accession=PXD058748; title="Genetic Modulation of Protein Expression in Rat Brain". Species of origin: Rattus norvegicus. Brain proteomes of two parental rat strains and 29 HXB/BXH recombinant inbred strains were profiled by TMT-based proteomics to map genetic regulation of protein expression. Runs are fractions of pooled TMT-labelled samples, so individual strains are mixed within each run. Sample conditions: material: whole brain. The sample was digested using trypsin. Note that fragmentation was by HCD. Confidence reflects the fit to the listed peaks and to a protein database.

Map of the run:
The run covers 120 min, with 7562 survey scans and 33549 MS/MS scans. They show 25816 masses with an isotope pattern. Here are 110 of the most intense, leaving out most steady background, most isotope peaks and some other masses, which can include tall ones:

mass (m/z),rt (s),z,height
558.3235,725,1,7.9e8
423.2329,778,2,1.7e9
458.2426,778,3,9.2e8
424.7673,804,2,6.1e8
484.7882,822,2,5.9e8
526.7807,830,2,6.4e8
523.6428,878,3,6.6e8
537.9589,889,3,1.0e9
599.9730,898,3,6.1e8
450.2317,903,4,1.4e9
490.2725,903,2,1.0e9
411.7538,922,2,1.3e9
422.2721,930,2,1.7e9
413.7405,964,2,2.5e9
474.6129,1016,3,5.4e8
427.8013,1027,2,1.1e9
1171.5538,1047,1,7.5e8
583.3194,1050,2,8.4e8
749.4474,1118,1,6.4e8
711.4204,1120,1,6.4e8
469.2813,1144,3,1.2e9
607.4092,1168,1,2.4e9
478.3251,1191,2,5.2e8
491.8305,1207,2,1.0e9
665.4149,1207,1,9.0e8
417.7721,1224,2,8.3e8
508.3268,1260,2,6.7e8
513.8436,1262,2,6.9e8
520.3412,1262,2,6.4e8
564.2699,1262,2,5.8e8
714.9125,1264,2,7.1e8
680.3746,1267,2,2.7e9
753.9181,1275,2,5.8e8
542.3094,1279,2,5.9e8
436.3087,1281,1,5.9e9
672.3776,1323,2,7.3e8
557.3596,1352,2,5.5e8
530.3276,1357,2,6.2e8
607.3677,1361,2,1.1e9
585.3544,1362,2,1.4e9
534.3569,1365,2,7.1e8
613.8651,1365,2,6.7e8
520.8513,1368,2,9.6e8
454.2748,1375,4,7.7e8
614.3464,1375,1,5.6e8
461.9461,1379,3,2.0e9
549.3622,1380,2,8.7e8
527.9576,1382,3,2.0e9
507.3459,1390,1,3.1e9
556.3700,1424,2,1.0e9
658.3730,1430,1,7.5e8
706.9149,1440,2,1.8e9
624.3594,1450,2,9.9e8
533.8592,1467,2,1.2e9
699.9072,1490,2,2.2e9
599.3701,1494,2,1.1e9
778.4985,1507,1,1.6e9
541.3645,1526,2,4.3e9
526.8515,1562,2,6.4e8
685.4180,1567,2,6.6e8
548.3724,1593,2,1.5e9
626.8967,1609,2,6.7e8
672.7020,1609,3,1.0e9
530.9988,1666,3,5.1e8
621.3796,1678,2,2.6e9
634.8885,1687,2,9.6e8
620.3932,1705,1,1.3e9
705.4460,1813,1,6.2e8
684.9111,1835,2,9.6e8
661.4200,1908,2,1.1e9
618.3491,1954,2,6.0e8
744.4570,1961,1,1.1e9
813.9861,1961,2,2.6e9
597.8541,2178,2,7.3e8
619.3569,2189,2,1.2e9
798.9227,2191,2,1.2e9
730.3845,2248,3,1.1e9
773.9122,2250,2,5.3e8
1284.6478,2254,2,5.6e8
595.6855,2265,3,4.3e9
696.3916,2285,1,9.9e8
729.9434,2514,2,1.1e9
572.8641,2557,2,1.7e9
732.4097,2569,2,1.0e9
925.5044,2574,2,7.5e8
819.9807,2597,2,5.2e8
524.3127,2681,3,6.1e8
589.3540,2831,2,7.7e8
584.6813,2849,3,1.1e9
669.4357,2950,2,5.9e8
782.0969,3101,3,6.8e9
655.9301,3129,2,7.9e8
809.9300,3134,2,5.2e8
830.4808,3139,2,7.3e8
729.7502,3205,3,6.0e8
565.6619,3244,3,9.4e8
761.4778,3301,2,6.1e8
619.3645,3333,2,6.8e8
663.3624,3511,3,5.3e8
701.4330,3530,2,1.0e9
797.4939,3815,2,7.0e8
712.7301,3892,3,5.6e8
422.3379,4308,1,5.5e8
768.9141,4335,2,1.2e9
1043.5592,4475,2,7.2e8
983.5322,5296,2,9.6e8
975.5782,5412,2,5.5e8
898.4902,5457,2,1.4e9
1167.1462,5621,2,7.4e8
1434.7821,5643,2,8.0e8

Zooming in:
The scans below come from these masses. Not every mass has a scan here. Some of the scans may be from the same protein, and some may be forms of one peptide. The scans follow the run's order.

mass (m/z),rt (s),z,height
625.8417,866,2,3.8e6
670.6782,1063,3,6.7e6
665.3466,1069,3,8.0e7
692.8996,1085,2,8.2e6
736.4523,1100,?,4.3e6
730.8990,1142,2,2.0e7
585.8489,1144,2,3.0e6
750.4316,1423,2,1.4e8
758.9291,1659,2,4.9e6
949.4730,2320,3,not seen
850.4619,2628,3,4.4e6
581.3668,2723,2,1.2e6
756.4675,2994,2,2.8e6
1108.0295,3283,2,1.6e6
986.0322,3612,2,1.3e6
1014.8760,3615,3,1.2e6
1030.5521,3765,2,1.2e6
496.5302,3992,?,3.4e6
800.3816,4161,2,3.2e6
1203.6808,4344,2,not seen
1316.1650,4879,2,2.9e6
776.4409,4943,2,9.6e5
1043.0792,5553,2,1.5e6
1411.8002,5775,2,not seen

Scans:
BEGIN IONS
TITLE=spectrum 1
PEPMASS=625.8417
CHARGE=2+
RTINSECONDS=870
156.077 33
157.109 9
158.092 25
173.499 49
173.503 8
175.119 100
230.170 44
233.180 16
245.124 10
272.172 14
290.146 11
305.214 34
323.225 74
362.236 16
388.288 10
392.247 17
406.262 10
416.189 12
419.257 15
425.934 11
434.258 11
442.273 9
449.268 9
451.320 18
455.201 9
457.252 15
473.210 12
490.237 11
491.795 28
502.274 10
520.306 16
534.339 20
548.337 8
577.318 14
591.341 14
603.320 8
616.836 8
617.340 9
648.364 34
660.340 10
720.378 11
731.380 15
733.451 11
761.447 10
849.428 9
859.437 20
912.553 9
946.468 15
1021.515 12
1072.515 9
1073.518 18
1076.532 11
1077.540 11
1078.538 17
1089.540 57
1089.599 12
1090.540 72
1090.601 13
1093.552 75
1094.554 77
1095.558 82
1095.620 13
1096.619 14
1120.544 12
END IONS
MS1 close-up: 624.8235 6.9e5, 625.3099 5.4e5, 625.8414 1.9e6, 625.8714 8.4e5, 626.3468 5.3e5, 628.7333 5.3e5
Peak assignments:
y1 +R: 175.12
y6: 490.24
y7 +L: 603.32
y8 +G: 660.34
y9 +A: 731.38
y11 +GA: 859.44
b1 +(tmtpro)-S: 392.25
b2 +G: 449.27
b3 +A: 520.31
b4 +A: 591.34
b5 +G: 648.36
b6 +L: 761.45
y1-H2O: 157.11
y1-NH3: 158.09
y2-NH3: 245.12
y5-NH3: 416.19
y6-NH3: 473.21
a6: 733.45
prec-H2O^2: 616.84
tag ion: 305.21
prec-H2O^2 13C: 617.34
Ranking: {"(tmtpro)-SGAAGLGGGGSR": 0.99}
Source protein: Oxysterol-binding protein (Osbpl10, F1LWM8)

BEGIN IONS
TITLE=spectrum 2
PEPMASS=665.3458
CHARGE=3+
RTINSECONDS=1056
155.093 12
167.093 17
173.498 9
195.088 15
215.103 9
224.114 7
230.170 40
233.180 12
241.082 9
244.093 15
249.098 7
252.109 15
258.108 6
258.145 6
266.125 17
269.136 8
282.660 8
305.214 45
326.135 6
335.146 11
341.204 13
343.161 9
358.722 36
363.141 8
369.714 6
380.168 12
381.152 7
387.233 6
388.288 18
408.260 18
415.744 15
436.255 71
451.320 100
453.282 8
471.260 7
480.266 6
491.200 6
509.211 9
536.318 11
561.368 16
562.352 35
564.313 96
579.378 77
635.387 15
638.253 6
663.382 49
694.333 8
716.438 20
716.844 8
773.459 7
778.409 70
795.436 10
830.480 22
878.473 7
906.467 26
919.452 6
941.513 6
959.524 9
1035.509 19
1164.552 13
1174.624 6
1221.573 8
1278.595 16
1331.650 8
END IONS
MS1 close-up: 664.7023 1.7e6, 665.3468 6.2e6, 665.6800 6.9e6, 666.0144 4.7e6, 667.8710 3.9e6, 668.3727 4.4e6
Peak assignments:
y1 +K(tmtpro): 451.32
y2 +Q: 579.38
y3 +H: 716.44
y3^2: 358.72
y4 +G: 773.46
y4^2: 387.23
y5 +G: 830.48
y5^2: 415.74
y6 +E: 959.52
y6^2: 480.27
y9 +DQE: 1331.65
b1 +(tmtpro)-M: 436.26
b2 +Q: 564.31
b3 +V: 663.38
b4 +D: 778.41
b5 +Q: 906.47
b6 +E: 1035.51
b7 +E: 1164.55
b8 +G: 1221.57
b9 +G: 1278.60
y2-H2O: 561.37
y2-NH3: 562.35
y6-H2O: 941.51
y6-H2O^2: 471.26
a1: 408.26
a2: 536.32
a3: 635.39
a5: 878.47
int(GH-CO): 167.09
int(GH): 195.09
int(VD): 215.10
int(DQ): 244.09
int(GGH): 252.11
int(QE): 258.11
int(HQ): 266.13
int(QVD): 343.16
int(GGHQ): 380.17
int(EGGH): 381.15
tag ion: 305.21
Ranking: {"(tmtpro)-MQVDQEEGGHQK(tmtpro)": 0.99}
Source protein: Heat shock 70 kDa protein 4L (Hspa4l, F7F2F3)

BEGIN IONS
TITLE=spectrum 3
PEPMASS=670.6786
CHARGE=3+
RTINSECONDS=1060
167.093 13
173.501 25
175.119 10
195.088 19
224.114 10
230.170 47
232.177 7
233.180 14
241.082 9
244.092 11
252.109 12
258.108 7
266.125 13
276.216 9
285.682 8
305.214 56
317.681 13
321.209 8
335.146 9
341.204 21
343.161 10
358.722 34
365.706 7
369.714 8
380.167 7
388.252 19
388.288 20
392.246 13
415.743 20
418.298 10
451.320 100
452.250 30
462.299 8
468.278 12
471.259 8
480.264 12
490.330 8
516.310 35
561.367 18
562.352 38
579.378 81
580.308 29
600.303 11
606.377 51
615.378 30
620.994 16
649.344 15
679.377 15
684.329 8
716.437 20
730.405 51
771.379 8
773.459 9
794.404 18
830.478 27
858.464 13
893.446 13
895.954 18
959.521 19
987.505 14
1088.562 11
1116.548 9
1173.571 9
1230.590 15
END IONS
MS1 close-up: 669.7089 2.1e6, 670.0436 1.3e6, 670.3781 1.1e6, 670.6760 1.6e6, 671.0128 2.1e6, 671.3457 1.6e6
Against scan 2, the neutral mass is about 16.00 Da heavier. Shared peaks include scan 2's y2, y3, y3^2, y4, y5, y5^2, y6 and y6^2. Shifted by that mass: scan 2's b1 to 452.25, b2 to 580.31, b3 to 679.38, b4 to 794.40.
Peak assignments:
y1 +K(tmtpro): 451.32
y2 +Q: 579.38
y3 +H: 716.44
y3^2: 358.72
y4 +G: 773.46
y5 +G: 830.48
y5^2: 415.74
y6 +E: 959.52
y6^2: 480.26
y7 +E: 1088.56
b1 +(tmtpro)-M(ox): 452.25
b2 +Q: 580.31
b3 +V: 679.38
b4 +D: 794.40
y2-H2O: 561.37
y2-NH3: 562.35
y6-H2O^2: 471.26
y8-NH3^2: 600.30
y11-NH3^2: 771.38
b2-CH4SO: 516.31
b3-CH4SO: 615.38
b4-CH4SO: 730.41
b5-CH4SO: 858.46
b6-CH4SO: 987.51
b7-CH4SO: 1116.55
b8-CH4SO: 1173.57
b9-CH4SO: 1230.59
prec-CH4SO^3: 649.34
int(EGG): 244.09
int(GGH): 252.11
int(QVD): 343.16
int(GGHQ): 380.17
tag ion: 305.21
Ranking: {"(tmtpro)-M(ox)QVDQEEGGHQK(tmtpro)": 0.99}
Source protein: Heat shock 70 kDa protein 4L (Hspa4l, F7F2F3)

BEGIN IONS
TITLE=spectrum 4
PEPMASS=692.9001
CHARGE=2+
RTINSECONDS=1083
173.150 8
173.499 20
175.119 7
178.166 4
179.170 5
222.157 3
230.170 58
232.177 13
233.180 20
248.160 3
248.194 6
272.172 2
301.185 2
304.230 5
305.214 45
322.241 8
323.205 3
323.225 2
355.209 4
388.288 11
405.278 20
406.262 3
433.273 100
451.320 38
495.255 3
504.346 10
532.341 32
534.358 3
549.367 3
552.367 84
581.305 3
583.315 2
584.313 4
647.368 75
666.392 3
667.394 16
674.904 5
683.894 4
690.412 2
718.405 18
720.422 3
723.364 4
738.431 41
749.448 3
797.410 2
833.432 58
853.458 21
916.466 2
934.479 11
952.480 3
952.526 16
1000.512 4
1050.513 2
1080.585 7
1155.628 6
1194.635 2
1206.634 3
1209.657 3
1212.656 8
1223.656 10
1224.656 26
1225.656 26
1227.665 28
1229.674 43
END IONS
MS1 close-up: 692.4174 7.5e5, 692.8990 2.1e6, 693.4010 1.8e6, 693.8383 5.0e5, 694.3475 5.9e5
Peak assignments:
y1 +K(tmtpro): 451.32
y2 +T: 552.37
y3 +D: 667.39
y4 +A: 738.43
y5 +D: 853.46
y6 +V: 952.53
b1 +(tmtpro)-Q: 433.27
b2 +V: 532.34
b3 +D: 647.37
b4 +A: 718.41
b5 +D: 833.43
b6 +T: 934.48
y2-H2O: 534.36
y4-H2O: 720.42
b6-H2O: 916.47
a1: 405.28
a2: 504.35
a4: 690.41
prec-H2O^2: 683.89
tag ion: 305.21
Ranking: {"(tmtpro)-QVDADTK(tmtpro)": 0.99}
Source protein: SWI/SNF related, matrix associated, actin dependent regulator of chromatin, subfamily c, member 2 (Smarcc2, D4A510)

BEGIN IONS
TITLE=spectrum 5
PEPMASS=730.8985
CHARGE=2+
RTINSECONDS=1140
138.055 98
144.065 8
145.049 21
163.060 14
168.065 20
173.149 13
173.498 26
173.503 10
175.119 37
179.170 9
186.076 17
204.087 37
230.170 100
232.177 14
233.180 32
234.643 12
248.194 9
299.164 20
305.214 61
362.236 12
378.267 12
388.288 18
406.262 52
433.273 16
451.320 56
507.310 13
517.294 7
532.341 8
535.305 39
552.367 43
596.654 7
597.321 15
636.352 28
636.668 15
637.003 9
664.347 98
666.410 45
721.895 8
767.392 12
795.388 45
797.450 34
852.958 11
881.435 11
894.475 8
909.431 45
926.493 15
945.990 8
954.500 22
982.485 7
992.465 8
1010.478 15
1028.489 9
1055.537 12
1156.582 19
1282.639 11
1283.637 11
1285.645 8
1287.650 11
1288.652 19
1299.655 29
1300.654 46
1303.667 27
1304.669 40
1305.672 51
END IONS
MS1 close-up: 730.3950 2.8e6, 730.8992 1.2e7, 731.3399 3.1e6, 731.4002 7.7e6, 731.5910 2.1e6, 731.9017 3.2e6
Peak assignments:
y1 +K(tmtpro): 451.32
y2 +T: 552.37
y3 +N: 666.41
y4 +M: 797.45
y5 +E: 926.49
y6 +E: 1055.54
b1 +(tmtpro)-T: 406.26
b2 +E: 535.31
b3 +E: 664.35
b4 +M: 795.39
b5 +N: 909.43
b6 +T: 1010.48
b2-H2O: 517.29
b6-H2O: 992.47
a1: 378.27
a2: 507.31
a3: 636.35
a4: 767.39
a5: 881.44
a6: 982.49
prec-H2O^2: 721.90
tag ion: 305.21
Ranking: {"(tmtpro)-TEEMNTK(tmtpro)": 0.99}
Source protein: PTPRF interacting protein alpha 2 (Ppfia2, A0A8I6AM56)

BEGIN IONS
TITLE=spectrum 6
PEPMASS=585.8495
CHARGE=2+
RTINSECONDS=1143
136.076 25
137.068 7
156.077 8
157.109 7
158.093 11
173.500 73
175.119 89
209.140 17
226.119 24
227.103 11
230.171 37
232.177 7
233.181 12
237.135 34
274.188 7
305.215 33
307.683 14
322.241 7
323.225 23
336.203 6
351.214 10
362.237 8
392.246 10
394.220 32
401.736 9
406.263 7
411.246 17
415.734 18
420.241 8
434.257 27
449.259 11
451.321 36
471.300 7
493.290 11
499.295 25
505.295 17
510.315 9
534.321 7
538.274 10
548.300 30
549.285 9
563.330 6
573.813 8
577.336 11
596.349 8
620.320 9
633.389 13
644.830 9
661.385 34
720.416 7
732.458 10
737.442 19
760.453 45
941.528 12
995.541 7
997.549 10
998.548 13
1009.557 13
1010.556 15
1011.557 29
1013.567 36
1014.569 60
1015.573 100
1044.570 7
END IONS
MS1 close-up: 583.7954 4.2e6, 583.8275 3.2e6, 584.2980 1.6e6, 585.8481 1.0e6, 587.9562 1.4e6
Peak assignments:
y1 +R: 175.12
y2 +V: 274.19
y3 +H: 411.25
y4 +V: 510.32
y6 +NI: 737.44
b1 +(tmtpro)-E: 434.26
b2 +N: 548.30
b3 +I: 661.39
b4 +V: 760.45
b5^2 +H: 449.26
y1-H2O: 157.11
y1-NH3: 158.09
y3-NH3: 394.22
y4-NH3: 493.29
y6-NH3: 720.42
a1: 406.26
a3: 633.39
a4: 732.46
prec-NH3^2: 577.34
int(VHV): 336.20
tag ion: 305.22
Ranking: {"(tmtpro)-ENIVHVR": 0.99}
Source protein: Rab GTPase-binding effector protein 1 (Rabep1, O35550)

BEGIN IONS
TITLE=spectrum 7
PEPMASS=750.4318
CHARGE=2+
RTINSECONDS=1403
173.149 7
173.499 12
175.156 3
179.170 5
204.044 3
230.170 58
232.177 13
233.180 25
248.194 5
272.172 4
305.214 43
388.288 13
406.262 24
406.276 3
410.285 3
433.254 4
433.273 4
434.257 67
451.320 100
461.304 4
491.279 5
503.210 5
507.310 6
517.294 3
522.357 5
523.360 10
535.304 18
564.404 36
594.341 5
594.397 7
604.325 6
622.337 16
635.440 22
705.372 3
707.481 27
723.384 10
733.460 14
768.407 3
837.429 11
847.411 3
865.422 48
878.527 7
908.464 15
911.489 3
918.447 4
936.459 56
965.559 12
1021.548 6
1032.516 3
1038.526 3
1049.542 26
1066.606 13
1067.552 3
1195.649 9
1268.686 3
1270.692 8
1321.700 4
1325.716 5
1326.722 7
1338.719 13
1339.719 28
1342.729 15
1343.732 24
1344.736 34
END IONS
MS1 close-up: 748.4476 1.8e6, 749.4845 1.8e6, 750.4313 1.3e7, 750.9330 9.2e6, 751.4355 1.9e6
Peak assignments:
y1 +K(tmtpro): 451.32
y2 +L: 564.40
y3 +A: 635.44
y5 +EN: 878.53
y6 +S: 965.56
y7 +T: 1066.61
b1 +(tmtpro)-E: 434.26
b2 +T: 535.30
b3 +S: 622.34
b5 +EN: 865.42
b6 +A: 936.46
b7 +L: 1049.54
b2-H2O: 517.29
b3-H2O: 604.33
b5-H2O: 847.41
b6-H2O: 918.45
b7-NH3: 1032.52
a1: 406.26
a2: 507.31
a3: 594.34
a5: 837.43
a6: 908.46
a7: 1021.55
tag ion: 305.21
Ranking: {"(tmtpro)-ETSENALK(tmtpro)": 0.99}
Source protein: Heat shock 70 kDa protein 4L (Hspa4l, F7F2F3)

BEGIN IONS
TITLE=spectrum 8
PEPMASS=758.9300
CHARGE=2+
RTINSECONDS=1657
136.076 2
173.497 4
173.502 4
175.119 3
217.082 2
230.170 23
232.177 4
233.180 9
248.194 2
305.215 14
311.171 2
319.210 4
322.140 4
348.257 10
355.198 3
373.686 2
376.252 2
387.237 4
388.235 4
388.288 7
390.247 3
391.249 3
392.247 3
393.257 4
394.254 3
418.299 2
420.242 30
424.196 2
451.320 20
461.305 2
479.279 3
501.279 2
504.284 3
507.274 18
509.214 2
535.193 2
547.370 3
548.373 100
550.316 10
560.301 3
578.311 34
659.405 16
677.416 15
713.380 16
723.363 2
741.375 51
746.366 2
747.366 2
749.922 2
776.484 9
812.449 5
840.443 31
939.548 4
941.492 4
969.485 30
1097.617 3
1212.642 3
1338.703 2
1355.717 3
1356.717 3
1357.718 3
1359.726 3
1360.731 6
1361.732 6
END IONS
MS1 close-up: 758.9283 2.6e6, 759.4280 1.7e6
Peak assignments:
y1 +K(tmtpro): 451.32
y2 +P: 548.37
y3 +E: 677.42
y4 +V: 776.48
y5 +Y: 939.55
y7 +SA: 1097.62
b1 +(tmtpro)-D: 420.24
b2 +S: 507.27
b3 +A: 578.31
b4 +Y: 741.38
b5 +V: 840.44
b6 +E: 969.49
y3-H2O: 659.41
b3-H2O: 560.30
b4-H2O: 723.36
a1: 392.25
a2: 479.28
a3: 550.32
a4: 713.38
a5: 812.45
a6: 941.49
prec-H2O^2: 749.92
int(SAY): 322.14
Y immonium: 136.08
tag ion: 305.22
Ranking: {"(tmtpro)-DSAYVEPK(tmtpro)": 0.99}
Source protein: Voltage-dependent L-type calcium channel subunit beta-2 (Cacnb2, Q8VGC3)

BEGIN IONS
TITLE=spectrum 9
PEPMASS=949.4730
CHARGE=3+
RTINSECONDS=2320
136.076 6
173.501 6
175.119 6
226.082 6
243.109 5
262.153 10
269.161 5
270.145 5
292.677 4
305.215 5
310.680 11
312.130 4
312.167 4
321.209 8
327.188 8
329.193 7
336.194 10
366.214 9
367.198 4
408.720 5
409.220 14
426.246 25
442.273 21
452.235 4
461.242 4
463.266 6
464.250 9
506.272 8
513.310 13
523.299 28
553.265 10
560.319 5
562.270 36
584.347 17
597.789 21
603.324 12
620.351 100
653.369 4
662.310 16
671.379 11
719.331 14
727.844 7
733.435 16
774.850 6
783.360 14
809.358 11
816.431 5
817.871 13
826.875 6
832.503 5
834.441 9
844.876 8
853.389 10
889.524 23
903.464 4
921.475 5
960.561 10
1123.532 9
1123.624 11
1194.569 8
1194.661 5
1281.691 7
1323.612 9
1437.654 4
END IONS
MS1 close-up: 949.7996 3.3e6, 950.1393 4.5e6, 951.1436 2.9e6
Peak assignments:
y1 +R: 175.12
y3 +PG: 329.19
y4 +P: 426.25
y5 +P: 523.30
y5^2: 262.15
y6 +P: 620.35
y6^2: 310.68
y7 +I: 733.44
y8 +V: 832.50
y9 +G: 889.52
y10 +A: 960.56
y11 +Y: 1123.62
y12 +A: 1194.66
y13 +S: 1281.69
b1 +(tmtpro)-H: 442.27
b2 +A: 513.31
b3 +A: 584.35
b3^2: 292.68
b4 +S: 671.38
b4^2: 336.19
b5 +Y: 834.44
b6 +S: 921.48
b6^2: 461.24
b8 +SD: 1123.53
b8^2: 562.27
b9 +A: 1194.57
b9^2: 597.79
b10 +E: 1323.61
b10^2: 662.31
b11 +N: 1437.65
b11^2: 719.33
b12^2 +Q: 783.36
b13^2 +S: 826.88
y3-NH3: 312.17
y4-NH3: 409.22
y5-NH3: 506.27
y6-NH3: 603.32
b4-H2O: 653.37
b4-H2O^2: 327.19
b5-H2O: 816.43
b5-H2O^2: 408.72
b6-H2O: 903.46
b6-H2O^2: 452.24
b8-H2O^2: 553.27
b12-NH3^2: 774.85
b13-H2O^2: 817.87
b14-H2O^2: 853.39
int(NQ): 243.11
Y immonium: 136.08
tag ion: 305.22
Ranking: {"(tmtpro)-HAASYSSDAENQSAYAGVIPPPPGR": 0.99}
Source protein: RALBP1 associated Eps domain containing 1 (Reps1, A0ABK0LDV5)

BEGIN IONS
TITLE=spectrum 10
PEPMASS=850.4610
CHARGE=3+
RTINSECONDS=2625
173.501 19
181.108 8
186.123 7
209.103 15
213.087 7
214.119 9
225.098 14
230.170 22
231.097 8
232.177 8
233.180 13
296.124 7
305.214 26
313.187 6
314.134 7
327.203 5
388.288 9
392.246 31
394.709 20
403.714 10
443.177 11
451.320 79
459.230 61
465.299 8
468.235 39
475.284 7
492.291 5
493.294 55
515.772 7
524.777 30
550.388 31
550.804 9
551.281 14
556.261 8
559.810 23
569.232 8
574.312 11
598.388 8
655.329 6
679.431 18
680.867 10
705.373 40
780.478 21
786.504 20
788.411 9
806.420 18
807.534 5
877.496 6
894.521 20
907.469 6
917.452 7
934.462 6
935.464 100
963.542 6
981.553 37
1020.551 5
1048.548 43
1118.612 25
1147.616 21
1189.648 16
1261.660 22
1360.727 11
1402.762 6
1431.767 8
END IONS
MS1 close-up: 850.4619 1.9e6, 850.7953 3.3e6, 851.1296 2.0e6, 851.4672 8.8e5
Peak assignments:
y1 +K(tmtpro): 451.32
y2 +V: 550.39
y3 +E: 679.43
y4 +T: 780.48
y5 +N: 894.52
y6 +S: 981.55
y7 +H: 1118.61
y7^2: 559.81
y8 +A: 1189.65
y10 +NV: 1402.76
b1 +(tmtpro)-S: 392.25
b2 +T: 493.29
b4 +PD: 705.37
b5 +T: 806.42
b6 +E: 935.46
b7 +L: 1048.55
b8 +V: 1147.62
b9 +N: 1261.66
b10 +V: 1360.73
b11 +A: 1431.77
y5-NH3: 877.50
y6-H2O: 963.54
y7-H2O^2: 550.80
b2-H2O: 475.28
b5-H2O: 788.41
b6-H2O: 917.45
a2: 465.30
a6: 907.47
a7: 1020.55
int(AH-CO): 181.11
int(VN-CO): 186.12
int(AH): 209.10
int(PD): 213.09
int(VN): 214.12
int(HS): 225.10
int(TE): 231.10
int(TPD-H2O): 296.12
int(VNV): 313.19
int(TPD): 314.13
int(LVN): 327.20
int(PDTE): 443.18
int(PDTEL): 556.26
int(PDTELV): 655.33
tag ion: 305.21
Ranking: {"(tmtpro)-STPDTELVNVAHSNTEVK(tmtpro)": 0.99}
Source protein: Cyclin-dependent kinase 12 (Cdk12, Q3MJK5)

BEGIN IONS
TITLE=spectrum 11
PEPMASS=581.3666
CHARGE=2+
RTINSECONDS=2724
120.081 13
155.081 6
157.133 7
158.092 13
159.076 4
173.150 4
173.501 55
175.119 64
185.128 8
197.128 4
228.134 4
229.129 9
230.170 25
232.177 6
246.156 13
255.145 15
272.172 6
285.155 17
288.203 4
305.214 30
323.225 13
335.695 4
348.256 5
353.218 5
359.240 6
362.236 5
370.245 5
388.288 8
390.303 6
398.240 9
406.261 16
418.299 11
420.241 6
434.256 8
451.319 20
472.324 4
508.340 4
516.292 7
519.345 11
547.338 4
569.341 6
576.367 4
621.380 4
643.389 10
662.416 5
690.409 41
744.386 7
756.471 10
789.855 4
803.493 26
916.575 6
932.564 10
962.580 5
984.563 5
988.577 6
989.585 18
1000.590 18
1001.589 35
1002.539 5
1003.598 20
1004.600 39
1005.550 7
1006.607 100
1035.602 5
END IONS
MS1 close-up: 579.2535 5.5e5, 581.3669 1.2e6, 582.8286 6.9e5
Peak assignments:
y1 +R: 175.12
y2 +A: 246.16
y3 +I: 359.24
y4 +L: 472.32
y6 +GN: 643.39
y7 +I: 756.47
b1 +(tmtpro)-T: 406.26
b2 +I: 519.35
b3 +G: 576.37
b4 +N: 690.41
b5 +L: 803.49
b6 +I: 916.58
y1-NH3: 158.09
y2-NH3: 229.13
y5-NH3: 569.34
a4: 662.42
int(IGN): 285.16
int(IGNL): 398.24
tag ion: 305.21
Ranking: {"(tmtpro)-TIGNLIAR": 0.99}
Source protein: Protein phosphatase 6, regulatory subunit 2 (Ppp6r2, A0A0G2JV49)

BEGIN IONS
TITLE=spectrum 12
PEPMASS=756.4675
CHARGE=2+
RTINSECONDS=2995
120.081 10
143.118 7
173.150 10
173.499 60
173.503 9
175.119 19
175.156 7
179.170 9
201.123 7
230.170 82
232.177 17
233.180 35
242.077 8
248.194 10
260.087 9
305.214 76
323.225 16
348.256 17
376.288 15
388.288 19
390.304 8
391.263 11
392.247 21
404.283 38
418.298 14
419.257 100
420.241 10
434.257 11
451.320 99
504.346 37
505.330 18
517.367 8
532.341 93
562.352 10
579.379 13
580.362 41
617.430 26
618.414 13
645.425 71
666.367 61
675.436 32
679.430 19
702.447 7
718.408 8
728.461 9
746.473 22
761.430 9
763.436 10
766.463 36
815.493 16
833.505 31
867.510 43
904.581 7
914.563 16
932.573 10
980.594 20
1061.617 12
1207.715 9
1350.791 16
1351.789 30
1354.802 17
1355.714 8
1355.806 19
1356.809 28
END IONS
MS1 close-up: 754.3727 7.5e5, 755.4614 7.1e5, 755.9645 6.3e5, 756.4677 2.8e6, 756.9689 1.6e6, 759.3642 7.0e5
Peak assignments:
y1 +K(tmtpro): 451.32
y2 +E: 580.36
y3 +V: 679.43
y4 +S: 766.46
y5 +T: 867.51
y5^2: 434.26
y6 +I: 980.59
b1 +(tmtpro)-N: 419.26
b2 +L: 532.34
b3 +I: 645.43
b4 +T: 746.47
b5 +S: 833.51
b6 +V: 932.57
b7 +E: 1061.62
y2-H2O: 562.35
b4-H2O: 728.46
b5-H2O: 815.49
b6-H2O: 914.56
a1: 391.26
a2: 504.35
a3: 617.43
a6: 904.58
tag ion: 305.21
Ranking: {"(tmtpro)-NLITSVEK(tmtpro)": 0.99}
Source protein: Toll-like receptor 3 (Tlr3, A0A0G2JXV2)

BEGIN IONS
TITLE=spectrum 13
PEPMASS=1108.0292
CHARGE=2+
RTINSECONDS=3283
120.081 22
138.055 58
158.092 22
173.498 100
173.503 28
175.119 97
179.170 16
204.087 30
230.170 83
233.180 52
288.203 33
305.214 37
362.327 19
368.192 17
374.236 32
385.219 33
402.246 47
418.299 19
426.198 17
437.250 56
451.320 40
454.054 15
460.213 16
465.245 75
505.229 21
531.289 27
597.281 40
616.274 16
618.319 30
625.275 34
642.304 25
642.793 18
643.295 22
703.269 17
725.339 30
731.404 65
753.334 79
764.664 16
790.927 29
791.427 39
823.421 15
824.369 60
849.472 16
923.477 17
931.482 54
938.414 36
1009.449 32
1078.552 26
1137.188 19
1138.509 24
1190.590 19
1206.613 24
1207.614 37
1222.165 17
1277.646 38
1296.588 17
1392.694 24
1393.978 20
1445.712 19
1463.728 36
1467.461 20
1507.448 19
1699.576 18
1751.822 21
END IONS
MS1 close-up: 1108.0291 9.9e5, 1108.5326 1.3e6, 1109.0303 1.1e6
Peak assignments:
y1 +R: 175.12
y2 +L: 288.20
y3 +N: 402.25
y4 +E: 531.29
y5 +S: 618.32
y6 +I: 731.40
y8 +AE: 931.48
y9 +F: 1078.55
y10 +Q: 1206.61
y11 +A: 1277.65
b1 +(tmtpro)-C(cam): 465.25
b2 +C(cam): 625.28
b3 +Q: 753.33
b4 +A: 824.37
b5 +N: 938.41
b6 +A: 1009.45
y1-NH3: 158.09
y3-NH3: 385.22
y13-NH3: 1445.71
a1: 437.25
a2: 597.28
a3: 725.34
F immonium: 120.08
tag ion: 305.21
Ranking: {"(tmtpro)-C(cam)C(cam)QANAQFAEISENLR": 0.99}
Source protein: Breakpoint cluster region protein (Bcr, F1LXF1)

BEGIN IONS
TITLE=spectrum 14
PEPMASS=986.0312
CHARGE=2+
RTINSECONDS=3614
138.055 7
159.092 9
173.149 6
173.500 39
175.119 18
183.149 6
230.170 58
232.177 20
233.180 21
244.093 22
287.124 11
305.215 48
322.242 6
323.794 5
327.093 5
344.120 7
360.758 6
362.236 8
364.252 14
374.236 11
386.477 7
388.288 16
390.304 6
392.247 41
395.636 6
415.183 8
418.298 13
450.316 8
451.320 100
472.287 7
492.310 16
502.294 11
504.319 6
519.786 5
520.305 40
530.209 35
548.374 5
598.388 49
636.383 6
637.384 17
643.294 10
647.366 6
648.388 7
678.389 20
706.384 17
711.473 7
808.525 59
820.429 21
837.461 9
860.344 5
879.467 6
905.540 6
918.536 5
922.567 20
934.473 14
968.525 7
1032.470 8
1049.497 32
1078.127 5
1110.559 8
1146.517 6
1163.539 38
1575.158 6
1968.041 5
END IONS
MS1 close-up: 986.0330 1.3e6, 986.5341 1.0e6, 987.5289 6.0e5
Peak assignments:
y1 +K(tmtpro): 451.32
y2 +F: 598.39
y3 +L: 711.47
y4 +P: 808.53
y5 +N: 922.57
b1 +(tmtpro)-S: 392.25
b2 +Q: 520.31
b3 +W: 706.38
b4 +N: 820.43
b5 +N: 934.47
b6 +D: 1049.50
b7 +N: 1163.54
y5-NH3: 905.54
b2-H2O: 502.29
b6-NH3: 1032.47
b7-NH3: 1146.52
a1: 364.25
a2: 492.31
a3: 678.39
int(NND): 344.12
W immonium: 159.09
tag ion: 305.22
Ranking: {"(tmtpro)-SQWNNDNPLFK(tmtpro)": 0.99}
Source protein: Integrin beta (Itgb2, A0A9K3Y824)

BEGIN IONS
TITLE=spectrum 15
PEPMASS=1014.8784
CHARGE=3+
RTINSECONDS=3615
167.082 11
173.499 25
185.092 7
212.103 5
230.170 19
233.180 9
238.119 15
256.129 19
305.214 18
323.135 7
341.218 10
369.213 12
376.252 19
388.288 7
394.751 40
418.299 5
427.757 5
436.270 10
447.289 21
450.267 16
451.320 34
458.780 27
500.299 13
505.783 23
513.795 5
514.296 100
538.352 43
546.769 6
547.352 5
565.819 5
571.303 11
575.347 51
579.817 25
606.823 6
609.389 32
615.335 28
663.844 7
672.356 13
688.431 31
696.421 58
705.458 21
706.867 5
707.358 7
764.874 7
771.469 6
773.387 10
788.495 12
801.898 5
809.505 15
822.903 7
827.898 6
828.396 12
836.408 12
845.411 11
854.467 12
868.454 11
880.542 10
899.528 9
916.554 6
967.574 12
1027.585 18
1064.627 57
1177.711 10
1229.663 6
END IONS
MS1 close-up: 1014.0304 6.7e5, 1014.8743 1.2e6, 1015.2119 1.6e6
Peak assignments:
y1 +K(tmtpro): 451.32
y2 +S: 538.35
y3 +A: 609.39
y4 +S: 696.42
y5 +L: 809.51
y6 +A: 880.54
y7 +S: 967.57
y8 +P: 1064.63
y9 +L: 1177.71
b1 +(tmtpro)-A: 376.25
b2 +A: 447.29
b3 +Q: 575.35
b4 +L: 688.43
b9-CH4SO: 1229.66
a3: 547.35
int(PSA-H2O): 238.12
int(PSA): 256.13
int(LPSA): 369.21
tag ion: 305.21
Ranking: {"(tmtpro)-AAQLMQQM(ox)ANSNGSILPSALSASK(tmtpro)": 0.50, "(tmtpro)-AAQLM(ox)QQMANSNGSILPSALSASK(tmtpro)": 0.50}
Source protein: BAR/IMD domain-containing adapter protein 2 (Baiap2, Q6GMN2)

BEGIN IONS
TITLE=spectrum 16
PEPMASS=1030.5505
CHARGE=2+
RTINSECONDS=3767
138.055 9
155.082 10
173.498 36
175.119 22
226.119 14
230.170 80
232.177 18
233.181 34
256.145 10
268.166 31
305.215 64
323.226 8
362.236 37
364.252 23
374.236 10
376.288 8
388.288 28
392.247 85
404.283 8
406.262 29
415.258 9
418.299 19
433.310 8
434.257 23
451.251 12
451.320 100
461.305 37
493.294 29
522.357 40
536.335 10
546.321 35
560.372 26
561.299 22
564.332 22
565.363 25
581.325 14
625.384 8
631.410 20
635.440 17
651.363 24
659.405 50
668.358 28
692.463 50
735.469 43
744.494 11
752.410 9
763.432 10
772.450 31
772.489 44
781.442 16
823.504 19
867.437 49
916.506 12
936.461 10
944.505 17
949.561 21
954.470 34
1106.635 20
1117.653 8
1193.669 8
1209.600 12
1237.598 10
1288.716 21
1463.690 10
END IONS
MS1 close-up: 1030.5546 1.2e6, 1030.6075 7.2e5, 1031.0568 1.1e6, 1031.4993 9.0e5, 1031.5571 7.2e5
Peak assignments:
y1 +K(tmtpro): 451.32
y2 +A: 522.36
y3 +L: 635.44
y4 +G: 692.46
y5 +M: 823.50
y7 +PW: 1106.64
y8 +S: 1193.67
b1 +(tmtpro)-T: 406.26
b2 +S: 493.29
b3 +A: 564.33
b4 +S: 651.36
b5 +T: 752.41
b6 +D: 867.44
b7 +S: 954.47
b9 +PW: 1237.60
y1-H2O: 433.31
b3-H2O: 546.32
b7-H2O: 936.46
a3: 536.34
a9: 1209.60
tag ion: 305.22
Ranking: {"(tmtpro)-TSASTDSPWMGLAK(tmtpro)": 0.99}
Source protein: Zinc finger FYVE domain-containing protein 1 (Zfyve1, D4A3T4)

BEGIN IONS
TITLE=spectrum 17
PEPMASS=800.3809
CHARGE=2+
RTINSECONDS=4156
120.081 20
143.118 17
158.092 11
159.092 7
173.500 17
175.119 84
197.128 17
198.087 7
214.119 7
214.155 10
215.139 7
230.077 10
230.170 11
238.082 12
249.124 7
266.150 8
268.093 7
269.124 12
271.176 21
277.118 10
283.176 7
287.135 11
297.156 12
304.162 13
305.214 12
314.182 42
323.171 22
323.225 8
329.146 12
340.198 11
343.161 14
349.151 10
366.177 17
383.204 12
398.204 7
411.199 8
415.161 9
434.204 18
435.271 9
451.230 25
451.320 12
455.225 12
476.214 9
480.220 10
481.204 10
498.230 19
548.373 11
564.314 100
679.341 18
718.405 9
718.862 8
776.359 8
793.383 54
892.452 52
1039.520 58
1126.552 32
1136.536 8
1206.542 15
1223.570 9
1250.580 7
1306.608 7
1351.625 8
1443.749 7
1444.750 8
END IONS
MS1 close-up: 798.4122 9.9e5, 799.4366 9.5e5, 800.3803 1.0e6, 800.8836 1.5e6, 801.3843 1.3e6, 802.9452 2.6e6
Peak assignments:
y1 +R: 175.12
y2 +E: 304.16
y3 +F: 451.23
y4 +I: 564.31
y5 +D: 679.34
y6 +N: 793.38
y7 +V: 892.45
y8 +F: 1039.52
y9 +S: 1126.55
y1-NH3: 158.09
y2-NH3: 287.14
y3-NH3: 434.20
y6-NH3: 776.36
y10-NH3: 1223.57
int(VN): 214.12
int(ND): 230.08
int(FE-CO): 249.12
int(FE): 277.12
int(VND): 329.15
int(NDI): 343.16
int(NSF): 349.15
int(FVND): 476.21
F immonium: 120.08
Ranking: {"(ac)-GIM(ox)NSFVNDIFER": 0.90}
Source protein: Core Histone H2A/H2B/H3 domain-containing protein (A0ABK0LRD2)

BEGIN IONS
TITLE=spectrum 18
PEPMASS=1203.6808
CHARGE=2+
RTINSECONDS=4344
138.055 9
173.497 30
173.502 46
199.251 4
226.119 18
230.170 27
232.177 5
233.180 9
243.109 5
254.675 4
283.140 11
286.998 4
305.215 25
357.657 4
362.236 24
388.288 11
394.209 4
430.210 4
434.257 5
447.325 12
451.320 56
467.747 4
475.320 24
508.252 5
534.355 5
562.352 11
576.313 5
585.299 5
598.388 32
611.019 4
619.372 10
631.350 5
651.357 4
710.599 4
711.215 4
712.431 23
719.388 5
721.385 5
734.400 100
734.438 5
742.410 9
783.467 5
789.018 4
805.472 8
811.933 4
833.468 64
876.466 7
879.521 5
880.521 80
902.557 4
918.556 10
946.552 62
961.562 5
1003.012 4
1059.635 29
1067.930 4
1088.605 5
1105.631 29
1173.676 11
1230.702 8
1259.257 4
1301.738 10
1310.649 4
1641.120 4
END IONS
Peak assignments:
y1 +K(tmtpro): 451.32
y2 +F: 598.39
y3 +N: 712.43
y4 +A: 783.47
y5 +P: 880.52
y7 +PQ: 1105.63
b1 +(tmtpro)-G: 362.24
b2 +L: 475.32
b3 +S: 562.35
b4 +G: 619.37
b5 +D: 734.40
b6 +V: 833.47
b7 +L: 946.55
b8 +I: 1059.64
b9 +N: 1173.68
b10 +G: 1230.70
b11 +A: 1301.74
y7-NH3: 1088.61
a2: 447.33
a3: 534.36
a6: 805.47
a7: 918.56
int(PQ): 226.12
int(NGA): 243.11
int(PAN): 283.14
int(APQP): 394.21
int(PANF): 430.21
int(PQPAN): 508.25
tag ion: 305.22
Ranking: {"(tmtpro)-GLSGDVLINGAPQPANFK(tmtpro)": 0.99}
Source protein: Broad substrate specificity ATP-binding cassette transporter ABCG2 (Abcg2, Q80W57)

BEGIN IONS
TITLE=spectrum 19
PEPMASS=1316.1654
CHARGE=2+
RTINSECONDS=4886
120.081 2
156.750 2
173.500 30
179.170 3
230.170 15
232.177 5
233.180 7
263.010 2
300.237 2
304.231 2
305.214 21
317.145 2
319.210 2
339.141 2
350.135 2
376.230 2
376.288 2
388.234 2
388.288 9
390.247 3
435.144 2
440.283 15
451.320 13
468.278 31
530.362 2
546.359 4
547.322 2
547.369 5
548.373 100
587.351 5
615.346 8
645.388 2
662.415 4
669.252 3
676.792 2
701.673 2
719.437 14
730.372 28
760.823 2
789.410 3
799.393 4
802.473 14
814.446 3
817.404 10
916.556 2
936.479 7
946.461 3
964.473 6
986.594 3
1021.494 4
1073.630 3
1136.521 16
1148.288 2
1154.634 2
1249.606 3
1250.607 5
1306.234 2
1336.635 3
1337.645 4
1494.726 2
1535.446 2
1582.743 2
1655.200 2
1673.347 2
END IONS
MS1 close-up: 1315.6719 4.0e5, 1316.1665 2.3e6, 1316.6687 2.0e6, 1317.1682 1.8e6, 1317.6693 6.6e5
Peak assignments:
y1 +K(tmtpro): 451.32
y2 +P: 548.37
y3 +N: 662.42
y4 +G: 719.44
b1 +(tmtpro)-Y: 468.28
b2 +F: 615.35
b3 +D: 730.37
b4 +S: 817.40
b5 +F: 964.47
b6 +G: 1021.49
b7 +D: 1136.52
b8 +L: 1249.61
b9 +S: 1336.64
y2-H2O: 530.36
y3-NH3: 645.39
y5-CH4SO: 802.47
y7-CH4SO: 986.59
y8-CH4SO: 1073.63
b4-H2O: 799.39
b5-H2O: 946.46
a1: 440.28
a2: 587.35
a4: 789.41
a5: 936.48
int(SASA): 317.15
int(FDS): 350.14
F immonium: 120.08
tag ion: 305.21
b9 13C: 1337.65
Ranking: {"(tmtpro)-YFDSFGDLSSASAIM(ox)GNPK(tmtpro)": 0.99}
Source protein: Hemoglobin subunit beta (Hbb, A0ABK0L3J9) (or a close relative)

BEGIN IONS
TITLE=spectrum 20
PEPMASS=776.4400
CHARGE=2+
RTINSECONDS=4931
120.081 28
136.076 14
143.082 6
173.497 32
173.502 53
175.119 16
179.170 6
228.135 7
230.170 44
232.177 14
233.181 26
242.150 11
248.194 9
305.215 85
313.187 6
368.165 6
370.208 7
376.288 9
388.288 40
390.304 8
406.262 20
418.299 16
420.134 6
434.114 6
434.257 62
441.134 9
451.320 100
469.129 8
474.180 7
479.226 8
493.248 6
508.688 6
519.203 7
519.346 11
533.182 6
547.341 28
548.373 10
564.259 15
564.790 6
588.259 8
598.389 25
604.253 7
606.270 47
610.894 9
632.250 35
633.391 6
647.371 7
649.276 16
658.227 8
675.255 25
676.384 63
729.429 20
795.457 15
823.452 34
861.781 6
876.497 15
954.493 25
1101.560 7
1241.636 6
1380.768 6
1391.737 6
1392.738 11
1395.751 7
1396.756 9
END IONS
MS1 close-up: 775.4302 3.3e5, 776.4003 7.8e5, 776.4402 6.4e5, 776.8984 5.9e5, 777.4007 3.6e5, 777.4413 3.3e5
Peak assignments:
y1 +K(tmtpro): 451.32
y2 +F: 598.39
y3 +M: 729.43
y4 +F: 876.50
b1 +(tmtpro)-E: 434.26
b2 +L: 547.34
b3 +E: 676.38
b4 +F: 823.45
b5 +M: 954.49
b6 +F: 1101.56
a1: 406.26
a2: 519.35
a4: 795.46
F immonium: 120.08
tag ion: 305.22
Ranking: {"(tmtpro)-ELEFMFK(tmtpro)": 0.99}
Source protein: C-type lectin domain family 2 member L (Clec2l, Q0ZCA7)

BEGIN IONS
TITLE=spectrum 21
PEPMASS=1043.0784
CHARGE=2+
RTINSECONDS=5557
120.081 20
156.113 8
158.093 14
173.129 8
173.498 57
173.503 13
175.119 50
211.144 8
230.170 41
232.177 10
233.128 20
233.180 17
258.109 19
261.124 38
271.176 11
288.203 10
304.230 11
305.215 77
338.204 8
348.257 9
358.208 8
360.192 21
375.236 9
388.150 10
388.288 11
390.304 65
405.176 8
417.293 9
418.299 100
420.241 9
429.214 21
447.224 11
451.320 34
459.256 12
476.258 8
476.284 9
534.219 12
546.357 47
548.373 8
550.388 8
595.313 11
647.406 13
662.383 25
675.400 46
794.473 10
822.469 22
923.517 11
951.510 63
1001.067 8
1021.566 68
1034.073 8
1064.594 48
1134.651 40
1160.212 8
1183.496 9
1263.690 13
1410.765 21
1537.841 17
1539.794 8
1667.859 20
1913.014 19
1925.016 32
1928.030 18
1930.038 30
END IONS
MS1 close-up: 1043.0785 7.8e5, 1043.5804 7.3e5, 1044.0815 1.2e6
Peak assignments:
y1 +R: 175.12
y2 +L: 288.20
y3 +S: 375.24
y4 +T: 476.28
y6 +SV: 662.38
y9 +PYV: 1021.57
y10 +L: 1134.65
y11 +E: 1263.69
y12 +F: 1410.77
y13 +E: 1539.79
y14 +Q: 1667.86
b1 +(tmtpro)-L: 418.30
b2 +Q: 546.36
b3 +E: 675.40
b4 +F: 822.47
b5 +E: 951.51
b6 +L: 1064.59
y1-NH3: 158.09
y2-NH3: 271.18
y3-NH3: 358.21
y4-NH3: 459.26
a1: 390.30
a3: 647.41
a4: 794.47
a5: 923.52
prec-H2O^2: 1034.07
int(LP): 211.14
int(PY-CO): 233.13
int(QE): 258.11
int(PY): 261.12
int(PYV): 360.19
int(QEF): 405.18
int(PYVS): 447.22
int(QEFE): 534.22
F immonium: 120.08
tag ion: 305.22
Ranking: {"(tmtpro)-LQEFELPYVSVTSLR": 0.99}
Source protein: Sorting nexin-17 (Snx17, Q6AYS6)

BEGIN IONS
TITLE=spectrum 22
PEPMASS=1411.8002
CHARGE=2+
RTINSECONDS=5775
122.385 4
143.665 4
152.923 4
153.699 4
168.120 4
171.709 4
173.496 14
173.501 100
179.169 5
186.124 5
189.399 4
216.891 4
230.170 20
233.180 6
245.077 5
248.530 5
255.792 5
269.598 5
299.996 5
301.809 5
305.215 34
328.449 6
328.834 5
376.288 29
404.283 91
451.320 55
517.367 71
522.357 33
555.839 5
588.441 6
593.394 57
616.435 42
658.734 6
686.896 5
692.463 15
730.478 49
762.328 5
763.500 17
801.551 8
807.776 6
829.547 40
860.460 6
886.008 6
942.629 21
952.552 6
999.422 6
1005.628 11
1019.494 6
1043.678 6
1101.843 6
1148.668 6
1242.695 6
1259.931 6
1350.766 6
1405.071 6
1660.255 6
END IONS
Peak assignments:
y1 +K(tmtpro): 451.32
y2 +A: 522.36
y3 +A: 593.39
y4 +V: 692.46
y5 +A: 763.50
y7 +LE: 1005.63
b1 +(tmtpro)-V: 404.28
b2 +L: 517.37
b3 +V: 616.44
b4 +N: 730.48
b5 +V: 829.55
b6 +L: 942.63
b7 +T: 1043.68
a1: 376.29
a3: 588.44
a5: 801.55
int(ED): 245.08
tag ion: 305.22
Ranking: {"(tmtpro)-VLVNVLTSDQTEDVLEAVAAK(tmtpro)": 0.99}
Source protein: Sorting nexin-17 (Snx17, Q6AYS6)

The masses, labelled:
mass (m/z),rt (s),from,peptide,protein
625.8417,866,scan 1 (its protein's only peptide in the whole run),(tmtpro)-SGAAGLGGGGSR,Osbpl10 (rests on one peptide)
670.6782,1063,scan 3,(tmtpro)-M(ox)QVDQEEGGHQK(tmtpro),Hspa4l
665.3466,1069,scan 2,(tmtpro)-MQVDQEEGGHQK(tmtpro),Hspa4l
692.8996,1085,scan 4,(tmtpro)-QVDADTK(tmtpro),Smarcc2
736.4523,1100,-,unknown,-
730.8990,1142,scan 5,(tmtpro)-TEEMNTK(tmtpro),Ppfia2
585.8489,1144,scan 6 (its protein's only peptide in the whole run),(tmtpro)-ENIVHVR,Rabep1 (rests on one peptide)
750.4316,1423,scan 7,(tmtpro)-ETSENALK(tmtpro),Hspa4l
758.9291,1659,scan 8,(tmtpro)-DSAYVEPK(tmtpro),Cacnb2
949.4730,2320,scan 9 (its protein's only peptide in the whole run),(tmtpro)-HAASYSSDAENQSAYAGVIPPPPGR,Reps1 (rests on one peptide)
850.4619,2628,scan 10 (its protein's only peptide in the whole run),(tmtpro)-STPDTELVNVAHSNTEVK(tmtpro),Cdk12 (rests on one peptide)
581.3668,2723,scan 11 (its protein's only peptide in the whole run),(tmtpro)-TIGNLIAR,Ppp6r2 (rests on one peptide)
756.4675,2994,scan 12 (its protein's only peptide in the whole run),(tmtpro)-NLITSVEK(tmtpro),Tlr3 (rests on one peptide)
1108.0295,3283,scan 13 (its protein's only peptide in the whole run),(tmtpro)-C(cam)C(cam)QANAQFAEISENLR,Bcr (rests on one peptide)
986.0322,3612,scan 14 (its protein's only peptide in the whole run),(tmtpro)-SQWNNDNPLFK(tmtpro),Itgb2 (rests on one peptide)
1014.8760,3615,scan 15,(tmtpro)-AAQLMQQM(ox)ANSNGSILPSALSASK(tmtpro) (site uncertain),Baiap2
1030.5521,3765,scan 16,(tmtpro)-TSASTDSPWMGLAK(tmtpro),Zfyve1
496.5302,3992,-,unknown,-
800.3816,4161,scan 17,(ac)-GIM(ox)NSFVNDIFER,Core Histone H2A/H2B/H3 domain-containing protein (A0ABK0LRD2)
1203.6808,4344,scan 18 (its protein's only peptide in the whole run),(tmtpro)-GLSGDVLINGAPQPANFK(tmtpro),Abcg2 (rests on one peptide)
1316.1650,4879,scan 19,(tmtpro)-YFDSFGDLSSASAIM(ox)GNPK(tmtpro),Hbb (or a close relative)
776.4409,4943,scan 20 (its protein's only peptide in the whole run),(tmtpro)-ELEFMFK(tmtpro),Clec2l (rests on one peptide)
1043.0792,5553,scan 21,(tmtpro)-LQEFELPYVSVTSLR,Snx17
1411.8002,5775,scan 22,(tmtpro)-VLVNVLTSDQTEDVLEAVAAK(tmtpro),Snx17

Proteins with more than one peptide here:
- Scans 2, 3 and 7: 2 peptides of Heat shock 70 kDa protein 4L (Hspa4l, F7F2F3). These scans cover residues 306-313 and 707-718 of its 1017 residues.
- Scans 21 and 22: 2 peptides of Sorting nexin-17 (Snx17, Q6AYS6). These scans cover residues 129-149 and 179-193 of its 470 residues.